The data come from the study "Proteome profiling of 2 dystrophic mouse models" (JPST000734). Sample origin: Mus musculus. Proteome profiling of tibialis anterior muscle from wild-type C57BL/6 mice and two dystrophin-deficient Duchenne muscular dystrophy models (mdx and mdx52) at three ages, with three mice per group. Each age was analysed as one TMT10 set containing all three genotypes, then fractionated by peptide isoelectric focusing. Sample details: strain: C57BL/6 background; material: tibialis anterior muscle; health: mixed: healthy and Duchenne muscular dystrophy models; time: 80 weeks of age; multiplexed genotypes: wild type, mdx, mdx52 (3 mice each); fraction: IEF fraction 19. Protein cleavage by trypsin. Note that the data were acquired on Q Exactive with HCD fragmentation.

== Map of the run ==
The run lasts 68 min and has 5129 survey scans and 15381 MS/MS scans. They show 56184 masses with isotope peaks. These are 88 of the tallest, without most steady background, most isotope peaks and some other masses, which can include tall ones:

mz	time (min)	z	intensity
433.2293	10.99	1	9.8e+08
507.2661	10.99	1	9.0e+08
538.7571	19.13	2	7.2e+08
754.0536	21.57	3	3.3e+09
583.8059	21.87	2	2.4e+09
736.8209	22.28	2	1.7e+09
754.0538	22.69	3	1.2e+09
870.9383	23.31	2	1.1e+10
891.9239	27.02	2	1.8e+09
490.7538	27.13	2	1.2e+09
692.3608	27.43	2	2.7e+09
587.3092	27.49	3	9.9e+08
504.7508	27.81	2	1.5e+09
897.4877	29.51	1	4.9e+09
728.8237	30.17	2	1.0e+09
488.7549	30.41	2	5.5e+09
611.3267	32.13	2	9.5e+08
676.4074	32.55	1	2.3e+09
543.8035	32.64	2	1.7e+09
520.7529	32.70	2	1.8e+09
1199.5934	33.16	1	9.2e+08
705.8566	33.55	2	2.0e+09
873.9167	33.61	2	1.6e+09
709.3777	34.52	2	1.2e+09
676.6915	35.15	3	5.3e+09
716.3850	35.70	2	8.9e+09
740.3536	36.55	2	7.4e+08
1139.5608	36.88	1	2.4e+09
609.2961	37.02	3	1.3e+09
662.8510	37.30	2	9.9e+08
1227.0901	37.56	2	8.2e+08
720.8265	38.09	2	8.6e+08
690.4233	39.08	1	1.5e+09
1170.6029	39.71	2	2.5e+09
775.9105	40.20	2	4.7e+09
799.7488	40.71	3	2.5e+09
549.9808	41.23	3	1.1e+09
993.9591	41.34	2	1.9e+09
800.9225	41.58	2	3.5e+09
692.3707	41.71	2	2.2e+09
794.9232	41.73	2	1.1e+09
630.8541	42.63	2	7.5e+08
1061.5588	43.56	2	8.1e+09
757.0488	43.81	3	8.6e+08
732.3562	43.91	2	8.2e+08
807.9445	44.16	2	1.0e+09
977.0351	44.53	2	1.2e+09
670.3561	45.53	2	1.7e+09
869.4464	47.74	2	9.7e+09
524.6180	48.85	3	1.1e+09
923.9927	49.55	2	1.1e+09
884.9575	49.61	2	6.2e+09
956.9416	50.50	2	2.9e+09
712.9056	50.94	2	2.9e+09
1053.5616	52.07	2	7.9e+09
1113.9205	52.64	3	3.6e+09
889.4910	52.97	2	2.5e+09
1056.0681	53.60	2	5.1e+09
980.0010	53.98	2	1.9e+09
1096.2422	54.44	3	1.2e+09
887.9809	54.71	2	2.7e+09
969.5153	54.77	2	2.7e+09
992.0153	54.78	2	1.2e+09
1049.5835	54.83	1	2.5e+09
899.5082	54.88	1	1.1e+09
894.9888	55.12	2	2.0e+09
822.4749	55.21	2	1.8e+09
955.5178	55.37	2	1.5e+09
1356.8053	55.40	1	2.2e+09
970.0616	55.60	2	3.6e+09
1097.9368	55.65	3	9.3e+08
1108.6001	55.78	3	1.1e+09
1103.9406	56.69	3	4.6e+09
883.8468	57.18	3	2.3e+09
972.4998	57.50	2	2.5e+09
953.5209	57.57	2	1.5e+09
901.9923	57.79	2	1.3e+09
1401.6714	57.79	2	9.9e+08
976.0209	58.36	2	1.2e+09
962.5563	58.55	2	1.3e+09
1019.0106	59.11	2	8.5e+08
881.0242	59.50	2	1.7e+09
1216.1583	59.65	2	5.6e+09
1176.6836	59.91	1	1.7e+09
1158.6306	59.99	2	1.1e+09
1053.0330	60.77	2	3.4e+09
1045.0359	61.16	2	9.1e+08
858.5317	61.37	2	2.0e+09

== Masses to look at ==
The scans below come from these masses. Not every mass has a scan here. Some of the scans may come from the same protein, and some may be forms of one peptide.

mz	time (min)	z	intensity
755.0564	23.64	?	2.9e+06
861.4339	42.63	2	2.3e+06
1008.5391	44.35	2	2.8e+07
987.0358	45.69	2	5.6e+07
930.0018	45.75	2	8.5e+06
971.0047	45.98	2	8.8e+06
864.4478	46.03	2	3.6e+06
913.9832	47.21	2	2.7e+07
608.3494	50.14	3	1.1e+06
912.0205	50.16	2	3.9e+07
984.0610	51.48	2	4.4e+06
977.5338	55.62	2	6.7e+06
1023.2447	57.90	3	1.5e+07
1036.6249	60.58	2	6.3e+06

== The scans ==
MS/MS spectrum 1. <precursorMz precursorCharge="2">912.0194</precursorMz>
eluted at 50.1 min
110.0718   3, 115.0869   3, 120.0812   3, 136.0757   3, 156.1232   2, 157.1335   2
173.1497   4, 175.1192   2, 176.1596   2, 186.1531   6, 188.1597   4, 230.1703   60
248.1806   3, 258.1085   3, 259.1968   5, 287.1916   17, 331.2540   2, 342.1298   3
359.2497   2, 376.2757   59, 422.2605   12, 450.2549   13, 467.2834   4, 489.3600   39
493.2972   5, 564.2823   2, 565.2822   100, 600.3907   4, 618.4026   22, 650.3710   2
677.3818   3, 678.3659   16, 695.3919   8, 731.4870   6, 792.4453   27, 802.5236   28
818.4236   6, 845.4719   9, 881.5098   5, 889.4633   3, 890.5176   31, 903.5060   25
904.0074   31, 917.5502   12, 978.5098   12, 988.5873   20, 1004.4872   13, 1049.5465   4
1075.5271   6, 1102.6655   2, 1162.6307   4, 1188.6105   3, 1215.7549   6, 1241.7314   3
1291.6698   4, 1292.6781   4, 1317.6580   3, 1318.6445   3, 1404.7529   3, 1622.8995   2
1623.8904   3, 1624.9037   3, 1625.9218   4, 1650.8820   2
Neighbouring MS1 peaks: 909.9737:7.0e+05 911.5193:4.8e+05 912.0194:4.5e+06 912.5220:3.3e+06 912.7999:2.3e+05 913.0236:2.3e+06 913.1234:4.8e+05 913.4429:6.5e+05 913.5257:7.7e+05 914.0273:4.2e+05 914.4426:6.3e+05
ID: [TMT6plex]-GYDLRADAIEIK[TMT6plex] via the M+1 peak
Certainty: highly likely
Runners-up: none found
From: Nebulin (Neb, A0A571BF58)
Fragment ions:
136.0757,imm Y
230.1703,cleaved tag
258.1085,int(ADA)
259.1968,a1
287.1916,b1
359.2497,y1-NH3
376.2757,y1
422.2605,a2
450.2549,b2
489.3600,y2
565.2822,b3
600.3907,y3-H2O
618.4026,y3
650.3710,a4
678.3659,b4
731.4870,y4
802.5236,y5
917.5502,y6
988.5873,y7

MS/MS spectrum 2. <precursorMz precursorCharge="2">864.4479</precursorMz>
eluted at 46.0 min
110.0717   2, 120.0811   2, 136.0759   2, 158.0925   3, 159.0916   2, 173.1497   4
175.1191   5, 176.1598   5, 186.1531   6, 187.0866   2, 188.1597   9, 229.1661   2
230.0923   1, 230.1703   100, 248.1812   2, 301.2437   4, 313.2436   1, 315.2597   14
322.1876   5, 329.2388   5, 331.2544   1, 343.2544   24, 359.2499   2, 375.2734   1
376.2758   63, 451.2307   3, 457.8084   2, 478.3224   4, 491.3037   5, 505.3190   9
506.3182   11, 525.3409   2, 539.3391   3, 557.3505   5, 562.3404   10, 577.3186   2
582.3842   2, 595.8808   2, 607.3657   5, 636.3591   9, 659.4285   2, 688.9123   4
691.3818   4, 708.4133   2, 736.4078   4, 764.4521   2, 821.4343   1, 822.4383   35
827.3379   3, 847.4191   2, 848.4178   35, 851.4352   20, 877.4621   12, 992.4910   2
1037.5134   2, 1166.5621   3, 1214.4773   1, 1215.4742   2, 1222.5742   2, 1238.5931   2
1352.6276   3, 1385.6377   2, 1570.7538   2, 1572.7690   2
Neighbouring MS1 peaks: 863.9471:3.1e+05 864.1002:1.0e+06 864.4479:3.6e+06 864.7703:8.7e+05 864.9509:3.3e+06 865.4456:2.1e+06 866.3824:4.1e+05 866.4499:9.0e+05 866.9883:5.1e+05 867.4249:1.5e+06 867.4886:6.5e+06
ID: [TMT6plex]-LYTEDWEADK[TMT6plex]
Certainty: almost certain
Runners-up: none found
From: Nebulin (Neb, A0A571BF58)
Fragment ions:
136.0759,imm Y
159.0916,imm W
230.1703,cleaved tag
315.2597,a1
343.2544,b1
359.2499,y1-NH3
376.2758,y1
478.3224,a2
491.3037,y2
506.3182,b2
562.3404,y3
607.3657,b3
691.3818,y4
708.4133,a4
736.4078,b4
851.4352,b5
877.4621,y5
992.4910,y6
1037.5134,b6
1166.5621,b7
1222.5742,y8
1352.6276,b9
1385.6377,y9

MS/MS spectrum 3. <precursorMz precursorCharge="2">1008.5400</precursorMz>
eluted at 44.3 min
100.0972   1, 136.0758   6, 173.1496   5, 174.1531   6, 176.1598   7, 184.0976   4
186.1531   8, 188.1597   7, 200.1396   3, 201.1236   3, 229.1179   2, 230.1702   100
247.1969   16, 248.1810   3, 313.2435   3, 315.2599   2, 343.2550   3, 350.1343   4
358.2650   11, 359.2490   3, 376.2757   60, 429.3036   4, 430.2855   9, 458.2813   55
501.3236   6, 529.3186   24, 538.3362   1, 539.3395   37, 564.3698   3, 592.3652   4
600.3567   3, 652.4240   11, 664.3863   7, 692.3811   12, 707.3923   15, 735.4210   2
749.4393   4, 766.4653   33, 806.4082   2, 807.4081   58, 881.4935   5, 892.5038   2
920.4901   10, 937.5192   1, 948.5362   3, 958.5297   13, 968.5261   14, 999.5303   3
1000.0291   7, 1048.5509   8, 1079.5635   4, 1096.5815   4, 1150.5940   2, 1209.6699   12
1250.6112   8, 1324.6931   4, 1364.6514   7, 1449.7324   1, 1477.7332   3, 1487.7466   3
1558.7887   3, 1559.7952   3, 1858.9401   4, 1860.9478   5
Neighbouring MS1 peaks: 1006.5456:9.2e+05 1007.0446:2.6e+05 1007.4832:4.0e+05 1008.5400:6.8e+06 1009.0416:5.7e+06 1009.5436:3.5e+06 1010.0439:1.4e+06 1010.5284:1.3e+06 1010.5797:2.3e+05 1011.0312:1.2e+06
ID: [TMT6plex]-K[Succinyl]AYDLQSDNLYK[TMT6plex]
Certainty: highly likely
Runners-up: none found
From: Nebulin (Neb, A0A571BF58)
Fragment ions:
136.0758,imm Y
201.1236,int(DL-CO)
229.1179,int(DL)
230.1702,cleaved tag
350.1343,int(AYD)
358.2650,y1-H2O
359.2490,y1-NH3
376.2757,y1
430.2855,a1
458.2813,b1
501.3236,a2
529.3186,b2
539.3395,y2
652.4240,y3
664.3863,a3
692.3811,b3
749.4393,y4-NH3
766.4653,y4
807.4081,b4
881.4935,y5
920.4901,b5
968.5261,y6
999.5303,p-H2O++
1000.0291,p-NH3++
1048.5509,b6
1079.5635,y7-NH3
1096.5815,y7
1209.6699,y8
1250.6112,b8
1324.6931,y9
1364.6514,b9
1449.7324,a10
1477.7332,b10
1487.7466,y10
1558.7887,y11
1559.7952,y11 isotope

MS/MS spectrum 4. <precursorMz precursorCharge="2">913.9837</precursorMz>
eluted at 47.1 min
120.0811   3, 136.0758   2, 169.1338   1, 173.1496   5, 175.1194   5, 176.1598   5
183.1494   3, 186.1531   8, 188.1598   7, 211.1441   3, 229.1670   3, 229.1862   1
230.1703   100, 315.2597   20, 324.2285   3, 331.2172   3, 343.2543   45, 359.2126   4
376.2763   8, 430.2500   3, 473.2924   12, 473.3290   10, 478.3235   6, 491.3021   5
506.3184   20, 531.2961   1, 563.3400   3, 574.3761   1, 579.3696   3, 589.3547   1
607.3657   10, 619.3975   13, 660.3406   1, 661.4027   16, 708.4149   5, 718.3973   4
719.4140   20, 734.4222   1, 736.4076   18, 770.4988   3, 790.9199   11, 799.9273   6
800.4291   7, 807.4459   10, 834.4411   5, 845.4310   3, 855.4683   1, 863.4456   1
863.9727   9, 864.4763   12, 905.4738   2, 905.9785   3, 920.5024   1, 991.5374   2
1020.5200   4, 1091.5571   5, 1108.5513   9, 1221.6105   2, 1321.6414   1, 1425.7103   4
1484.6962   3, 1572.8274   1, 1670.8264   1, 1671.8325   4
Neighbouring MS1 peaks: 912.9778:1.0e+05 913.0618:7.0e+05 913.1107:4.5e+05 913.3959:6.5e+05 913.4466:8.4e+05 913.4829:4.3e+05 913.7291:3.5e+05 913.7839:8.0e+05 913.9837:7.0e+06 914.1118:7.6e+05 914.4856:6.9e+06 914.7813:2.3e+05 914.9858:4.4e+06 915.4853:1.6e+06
ID: [TMT6plex]-LYTEAWDK[Succinyl]DK[TMT6plex]
Certainty: highly likely
Runners-up: none found
From: Nebulin (Neb, A0A571BF58)
Fragment ions:
136.0758,imm Y
230.1703,cleaved tag
315.2597,a1
343.2543,b1
376.2763,y1
473.2924,y2-H2O
478.3235,a2
491.3021,y2
506.3184,b2
579.3696,a3
589.3547,b3-H2O
607.3657,b3
708.4149,a4
718.3973,b4-H2O
719.4140,y3
736.4076,b4
807.4459,b5
834.4411,y4
905.4738,p-NH3++
905.9785,p-NH3++ isotope
1020.5200,y5
1091.5571,y6
1108.5513,b7
1321.6414,y8

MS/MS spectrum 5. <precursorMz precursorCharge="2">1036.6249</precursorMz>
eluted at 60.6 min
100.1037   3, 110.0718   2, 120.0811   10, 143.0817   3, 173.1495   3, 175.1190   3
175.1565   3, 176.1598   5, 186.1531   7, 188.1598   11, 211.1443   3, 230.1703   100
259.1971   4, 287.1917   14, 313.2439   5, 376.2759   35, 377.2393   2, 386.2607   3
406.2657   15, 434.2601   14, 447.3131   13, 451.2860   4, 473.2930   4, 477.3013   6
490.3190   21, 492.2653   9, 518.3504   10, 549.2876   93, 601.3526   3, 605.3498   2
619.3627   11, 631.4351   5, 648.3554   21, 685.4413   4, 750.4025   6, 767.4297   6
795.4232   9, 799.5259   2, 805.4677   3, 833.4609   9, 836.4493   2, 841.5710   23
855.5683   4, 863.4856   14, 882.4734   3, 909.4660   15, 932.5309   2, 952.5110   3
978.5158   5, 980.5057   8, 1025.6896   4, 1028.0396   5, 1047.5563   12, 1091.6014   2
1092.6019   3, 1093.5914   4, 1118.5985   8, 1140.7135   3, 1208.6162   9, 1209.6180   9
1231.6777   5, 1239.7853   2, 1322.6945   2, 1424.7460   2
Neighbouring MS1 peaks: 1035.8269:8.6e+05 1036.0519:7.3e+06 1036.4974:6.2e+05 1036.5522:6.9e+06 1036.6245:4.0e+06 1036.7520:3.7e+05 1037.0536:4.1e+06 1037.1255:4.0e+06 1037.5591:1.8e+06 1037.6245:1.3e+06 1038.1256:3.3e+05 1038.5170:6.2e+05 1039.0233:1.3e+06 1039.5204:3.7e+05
ID: [TMT6plex]-FDIK[Succinyl]VDAIPLLAAK[TMT6plex]
Certainty: highly likely
Runners-up: none found
From: Nebulin (Neb, A0A571BF58)
Fragment ions:
120.0811,imm F
230.1703,cleaved tag
376.2759,y1
377.2393,b1
447.3131,y2
492.2653,b2
518.3504,y3
605.3498,b3
631.4351,y4
805.4677,a4
833.4609,b4
841.5710,y6
932.5309,b5
1025.6896,y8
1047.5563,b6
1118.5985,b7
1140.7135,y9
1231.6777,b8
1239.7853,y10

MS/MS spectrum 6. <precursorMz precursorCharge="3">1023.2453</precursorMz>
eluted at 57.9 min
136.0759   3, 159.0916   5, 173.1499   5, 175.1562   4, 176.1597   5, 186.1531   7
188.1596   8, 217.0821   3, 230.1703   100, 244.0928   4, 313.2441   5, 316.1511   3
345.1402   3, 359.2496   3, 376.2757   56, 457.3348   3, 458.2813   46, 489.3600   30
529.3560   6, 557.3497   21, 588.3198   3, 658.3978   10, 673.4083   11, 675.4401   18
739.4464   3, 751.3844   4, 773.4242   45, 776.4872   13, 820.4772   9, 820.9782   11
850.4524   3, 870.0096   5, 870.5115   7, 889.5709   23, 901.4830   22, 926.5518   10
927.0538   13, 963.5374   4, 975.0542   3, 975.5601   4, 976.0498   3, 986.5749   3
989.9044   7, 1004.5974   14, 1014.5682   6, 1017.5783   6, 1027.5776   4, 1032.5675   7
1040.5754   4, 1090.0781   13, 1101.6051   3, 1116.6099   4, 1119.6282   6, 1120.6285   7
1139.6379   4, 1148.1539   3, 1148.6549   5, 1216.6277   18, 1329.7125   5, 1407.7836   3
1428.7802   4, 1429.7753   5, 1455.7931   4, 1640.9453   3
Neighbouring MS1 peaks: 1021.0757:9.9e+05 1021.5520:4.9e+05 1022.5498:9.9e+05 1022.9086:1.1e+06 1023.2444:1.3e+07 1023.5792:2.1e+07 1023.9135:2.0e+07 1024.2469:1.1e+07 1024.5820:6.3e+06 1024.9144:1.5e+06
ID: [TMT6plex]-K[Succinyl]VTDQISDIVYK[TMT6plex]DDLTWLK[TMT6plex]
Certainty: highly likely
Runners-up: none found
From: Nebulin (Neb, A0A571BF58)
Fragment ions:
136.0759,imm Y
159.0916,imm W
217.0821,int(TD)
230.1703,cleaved tag
244.0928,int(DQ)
316.1511,int(VTD)
345.1402,int(TDQ)
359.2496,y1-NH3
376.2757,y1
458.2813,b1
489.3600,y2
529.3560,a2
557.3497,b2
588.3198,int(K[TMT6plex]DD)
658.3978,b3
675.4401,y3
751.3844,int(YK[TMT6plex]DD)
773.4242,b4
776.4872,y4
820.4772,y9++
820.9782,y9++ isotope
870.0096,y10++
870.5115,y10++ isotope
889.5709,y5
901.4830,b5
926.5518,y11++
927.0538,y11++ isotope
975.0542,b12++
975.5601,y12-NH3++
986.5749,a6
1004.5974,y6
1014.5682,b6
1027.5776,y13++
1032.5675,b13++
1090.0781,b14++
1101.6051,b7
1119.6282,y7
1120.6285,y7 isotope
1139.6379,y15-NH3++
1148.1539,y15++
1148.6549,y15++ isotope
1216.6277,b8
1329.7125,b9
1428.7802,b10
1429.7753,b10 isotope

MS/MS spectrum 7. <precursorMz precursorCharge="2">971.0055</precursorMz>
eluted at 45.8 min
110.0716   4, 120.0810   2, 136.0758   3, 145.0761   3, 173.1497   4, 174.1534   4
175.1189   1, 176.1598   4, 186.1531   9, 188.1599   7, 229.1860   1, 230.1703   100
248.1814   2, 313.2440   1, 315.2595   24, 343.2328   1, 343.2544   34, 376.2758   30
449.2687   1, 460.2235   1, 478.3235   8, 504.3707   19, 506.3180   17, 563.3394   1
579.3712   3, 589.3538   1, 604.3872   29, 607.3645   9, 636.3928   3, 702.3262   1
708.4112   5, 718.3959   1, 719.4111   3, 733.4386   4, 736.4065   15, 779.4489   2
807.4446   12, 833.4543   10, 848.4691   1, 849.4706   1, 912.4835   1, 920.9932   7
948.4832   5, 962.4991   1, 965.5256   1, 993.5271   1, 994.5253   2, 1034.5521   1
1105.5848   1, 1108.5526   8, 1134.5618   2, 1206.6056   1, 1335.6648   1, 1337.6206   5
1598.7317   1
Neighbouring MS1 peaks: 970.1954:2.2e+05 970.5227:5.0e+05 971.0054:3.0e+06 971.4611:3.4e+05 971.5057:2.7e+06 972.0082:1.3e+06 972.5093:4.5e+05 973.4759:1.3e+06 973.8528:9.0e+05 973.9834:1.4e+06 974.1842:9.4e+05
ID: [TMT6plex]-LYTEAWDNDK[Succinyl]K[TMT6plex]
Certainty: highly likely
Runners-up: none found
From: Nebulin (Neb, A0A571BF58)
Fragment ions:
136.0758,imm Y
230.1703,cleaved tag
315.2595,a1
343.2544,b1
376.2758,y1
478.3235,a2
506.3180,b2
579.3712,a3
589.3538,b3-H2O
604.3872,y2
607.3645,b3
708.4112,a4
718.3959,b4-H2O
719.4111,y3
736.4065,b4
779.4489,a5
807.4446,b5
833.4543,y4
948.4832,y5
962.4991,p-NH3++
965.5256,a6
993.5271,b6
1108.5526,b7
1134.5618,y6
1337.6206,b9

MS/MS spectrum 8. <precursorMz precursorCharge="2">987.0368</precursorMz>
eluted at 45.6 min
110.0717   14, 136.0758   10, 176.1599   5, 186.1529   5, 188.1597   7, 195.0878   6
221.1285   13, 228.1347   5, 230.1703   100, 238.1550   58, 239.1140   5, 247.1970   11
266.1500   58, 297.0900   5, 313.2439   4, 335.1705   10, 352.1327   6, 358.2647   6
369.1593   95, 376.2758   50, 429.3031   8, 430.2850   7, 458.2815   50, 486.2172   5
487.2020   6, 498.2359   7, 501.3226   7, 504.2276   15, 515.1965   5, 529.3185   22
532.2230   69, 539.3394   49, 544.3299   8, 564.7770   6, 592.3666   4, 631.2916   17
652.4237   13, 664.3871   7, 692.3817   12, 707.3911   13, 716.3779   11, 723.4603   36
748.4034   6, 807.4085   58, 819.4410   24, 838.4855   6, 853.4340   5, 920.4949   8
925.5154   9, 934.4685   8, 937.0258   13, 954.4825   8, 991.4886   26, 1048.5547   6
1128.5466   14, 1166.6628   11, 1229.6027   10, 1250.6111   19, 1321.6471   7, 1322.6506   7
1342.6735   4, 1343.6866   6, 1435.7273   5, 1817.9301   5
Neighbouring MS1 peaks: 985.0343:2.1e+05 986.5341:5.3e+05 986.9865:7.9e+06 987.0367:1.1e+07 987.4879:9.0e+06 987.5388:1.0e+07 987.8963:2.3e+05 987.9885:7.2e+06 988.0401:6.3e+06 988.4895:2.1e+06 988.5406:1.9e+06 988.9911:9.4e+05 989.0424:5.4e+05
ID: [TMT6plex]-K[Succinyl]AYDLQSDAIYK[TMT6plex]
Certainty: highly likely
Runners-up: none found
From: Nebulin (Neb, A0A571BF58)
Fragment ions:
136.0758,imm Y
230.1703,cleaved tag
358.2647,y1-H2O
376.2758,y1
430.2850,a1
458.2815,b1
501.3226,a2
529.3185,b2
539.3394,y2
652.4237,y3
664.3871,a3
692.3817,b3
723.4603,y4
807.4085,b4
838.4855,y5
920.4949,b5
925.5154,y6
1048.5547,b6
1166.6628,y8
1250.6111,b8
1321.6471,b9
1322.6506,b9 isotope

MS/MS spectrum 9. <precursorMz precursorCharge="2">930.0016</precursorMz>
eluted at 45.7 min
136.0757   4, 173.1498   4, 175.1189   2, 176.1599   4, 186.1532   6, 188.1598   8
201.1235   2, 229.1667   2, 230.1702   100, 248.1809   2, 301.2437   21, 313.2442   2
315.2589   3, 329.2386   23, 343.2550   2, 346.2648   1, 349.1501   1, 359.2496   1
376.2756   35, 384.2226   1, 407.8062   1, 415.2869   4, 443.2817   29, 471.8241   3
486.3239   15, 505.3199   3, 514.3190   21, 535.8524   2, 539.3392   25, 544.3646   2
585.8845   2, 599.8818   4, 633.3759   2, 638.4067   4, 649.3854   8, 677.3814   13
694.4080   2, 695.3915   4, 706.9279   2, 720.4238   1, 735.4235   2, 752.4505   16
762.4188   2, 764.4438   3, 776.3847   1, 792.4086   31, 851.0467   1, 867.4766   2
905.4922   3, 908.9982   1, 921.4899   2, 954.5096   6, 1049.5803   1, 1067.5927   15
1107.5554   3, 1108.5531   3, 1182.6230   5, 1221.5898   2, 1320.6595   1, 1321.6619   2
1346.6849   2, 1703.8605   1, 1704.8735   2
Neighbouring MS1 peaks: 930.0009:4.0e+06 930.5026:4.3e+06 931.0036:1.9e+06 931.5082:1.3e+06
ID: [TMT6plex]-VNAYN[Deamidated]LSDNVYK[TMT6plex]
Certainty: almost certain
Runners-up: none found
From: Nebulin (Neb, A0A571BF58)
Fragment ions:
136.0757,imm Y
201.1235,int(LS)
230.1702,cleaved tag
301.2437,a1
329.2386,b1
349.1501,int(NAY)
359.2496,y1-NH3
376.2756,y1
415.2869,a2
443.2817,b2
486.3239,a3
514.3190,b3
539.3392,y2
638.4067,y3
649.3854,a4
677.3814,b4
735.4235,y4-NH3
752.4505,y4
792.4086,b5
867.4766,y5
905.4922,b6
921.4899,p-NH3++
954.5096,y6
1049.5803,y7-H2O
1067.5927,y7
1107.5554,b8
1108.5531,b8 isotope
1182.6230,y8
1221.5898,b9
1320.6595,b10
1321.6619,b10 isotope

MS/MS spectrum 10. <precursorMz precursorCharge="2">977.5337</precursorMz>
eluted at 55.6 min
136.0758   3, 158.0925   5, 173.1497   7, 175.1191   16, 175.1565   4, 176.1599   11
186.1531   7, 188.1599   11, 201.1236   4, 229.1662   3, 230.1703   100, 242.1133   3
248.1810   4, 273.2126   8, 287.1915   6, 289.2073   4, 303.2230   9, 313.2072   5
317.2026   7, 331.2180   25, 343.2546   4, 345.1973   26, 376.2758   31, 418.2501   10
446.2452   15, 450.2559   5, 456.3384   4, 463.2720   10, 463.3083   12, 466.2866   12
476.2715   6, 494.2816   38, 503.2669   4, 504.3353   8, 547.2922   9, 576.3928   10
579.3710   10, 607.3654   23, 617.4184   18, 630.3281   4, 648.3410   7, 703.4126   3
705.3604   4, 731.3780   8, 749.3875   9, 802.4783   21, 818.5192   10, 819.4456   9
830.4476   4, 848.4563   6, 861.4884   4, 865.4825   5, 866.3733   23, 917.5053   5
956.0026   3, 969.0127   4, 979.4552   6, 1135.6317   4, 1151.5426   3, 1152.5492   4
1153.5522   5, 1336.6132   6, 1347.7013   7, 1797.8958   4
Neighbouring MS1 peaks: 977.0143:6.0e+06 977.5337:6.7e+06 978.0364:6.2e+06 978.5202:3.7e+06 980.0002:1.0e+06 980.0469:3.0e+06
ID: [TMT6plex]-TYLPDAMDLELSK[TMT6plex]
Certainty: almost certain
Runners-up: none found
From: Nebulin (Neb, A0A571BF58)
Fragment ions:
136.0758,imm Y
230.1703,cleaved tag
303.2230,a1
331.2180,b1
376.2758,y1
463.3083,y2
466.2866,a2
476.2715,b2-H2O
494.2816,b2
576.3928,y3
579.3710,a3
607.3654,b3
818.5192,y5
819.4456,b5
969.0127,p-NH3++
1135.6317,y8
1347.7013,y10

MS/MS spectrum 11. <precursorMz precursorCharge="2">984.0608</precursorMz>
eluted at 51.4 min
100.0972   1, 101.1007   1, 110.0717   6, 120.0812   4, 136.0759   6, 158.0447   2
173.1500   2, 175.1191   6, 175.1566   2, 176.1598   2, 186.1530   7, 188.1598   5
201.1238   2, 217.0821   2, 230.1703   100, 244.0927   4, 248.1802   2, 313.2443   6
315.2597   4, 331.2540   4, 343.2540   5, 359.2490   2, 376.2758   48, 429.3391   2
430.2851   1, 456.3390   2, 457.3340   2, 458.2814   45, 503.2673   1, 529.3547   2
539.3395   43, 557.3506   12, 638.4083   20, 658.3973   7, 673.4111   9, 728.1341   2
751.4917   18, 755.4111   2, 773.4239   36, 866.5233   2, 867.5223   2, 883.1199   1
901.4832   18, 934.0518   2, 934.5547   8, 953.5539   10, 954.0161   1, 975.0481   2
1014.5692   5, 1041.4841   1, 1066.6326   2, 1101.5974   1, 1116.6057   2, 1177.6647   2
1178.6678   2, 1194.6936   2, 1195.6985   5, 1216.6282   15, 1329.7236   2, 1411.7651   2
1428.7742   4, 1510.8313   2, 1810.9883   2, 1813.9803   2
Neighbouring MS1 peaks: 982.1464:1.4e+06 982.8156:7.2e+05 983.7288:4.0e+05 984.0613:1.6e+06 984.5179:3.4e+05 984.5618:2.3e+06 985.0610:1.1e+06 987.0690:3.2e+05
Compared with scan 6, the neutral mass is about 1100.61 Da lighter. Shared peaks include scan 6's b3, b4, b5, b6, b7, b8, b10 and y1.
ID: [TMT6plex]-K[Succinyl]VTDQISDIVYK[TMT6plex]
Certainty: highly likely
Runners-up: none found
From: Nebulin (Neb, A0A571BF58)
Fragment ions:
136.0759,imm Y
201.1238,int(VT)
217.0821,int(TD)
230.1703,cleaved tag
244.0927,int(DQ)
359.2490,y1-NH3
376.2758,y1
430.2851,a1
458.2814,b1
529.3547,a2
539.3395,y2
557.3506,b2
638.4083,y3
658.3973,b3
751.4917,y4
773.4239,b4
866.5233,y5
901.4832,b5
953.5539,y6
975.0481,p-H2O++
1014.5692,b6
1066.6326,y7
1101.5974,b7
1177.6647,y8-NH3
1178.6678,y8-NH3 isotope
1194.6936,y8
1216.6282,b8
1411.7651,b10-NH3
1428.7742,b10

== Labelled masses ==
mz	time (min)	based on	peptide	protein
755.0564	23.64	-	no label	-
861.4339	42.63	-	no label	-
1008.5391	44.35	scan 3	[TMT6plex]-K[Succinyl]AYDLQSDNLYK[TMT6plex]	Neb
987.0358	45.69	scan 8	[TMT6plex]-K[Succinyl]AYDLQSDAIYK[TMT6plex]	Neb
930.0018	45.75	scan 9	[TMT6plex]-VNAYN[Deamidated]LSDNVYK[TMT6plex]	Neb
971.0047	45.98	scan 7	[TMT6plex]-LYTEAWDNDK[Succinyl]K[TMT6plex]	Neb
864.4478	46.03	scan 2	[TMT6plex]-LYTEDWEADK[TMT6plex]	Neb
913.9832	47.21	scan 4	[TMT6plex]-LYTEAWDK[Succinyl]DK[TMT6plex]	Neb
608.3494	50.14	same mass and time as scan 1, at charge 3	[TMT6plex]-GYDLRADAIEIK[TMT6plex] via the M+1 peak	Neb
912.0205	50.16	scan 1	[TMT6plex]-GYDLRADAIEIK[TMT6plex] via the M+1 peak	Neb
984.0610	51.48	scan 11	[TMT6plex]-K[Succinyl]VTDQISDIVYK[TMT6plex]	Neb
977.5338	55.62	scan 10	[TMT6plex]-TYLPDAMDLELSK[TMT6plex]	Neb
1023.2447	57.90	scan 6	[TMT6plex]-K[Succinyl]VTDQISDIVYK[TMT6plex]DDLTWLK[TMT6plex]	Neb
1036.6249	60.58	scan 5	[TMT6plex]-FDIK[Succinyl]VDAIPLLAAK[TMT6plex]	Neb

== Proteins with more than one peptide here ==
- Scans 1, 2, 3, 4, 5, 6, 7, 8, 9, 10 and 11: 11 peptides of Nebulin (Neb, A0A571BF58). These scans cover residues 201-210, 546-557, 568-581, 1164-1176, 2960-2969, 3612-3623, 3689-3699, 4222-4233, 4584-4595 and 5558-5576 of its 7523 residues.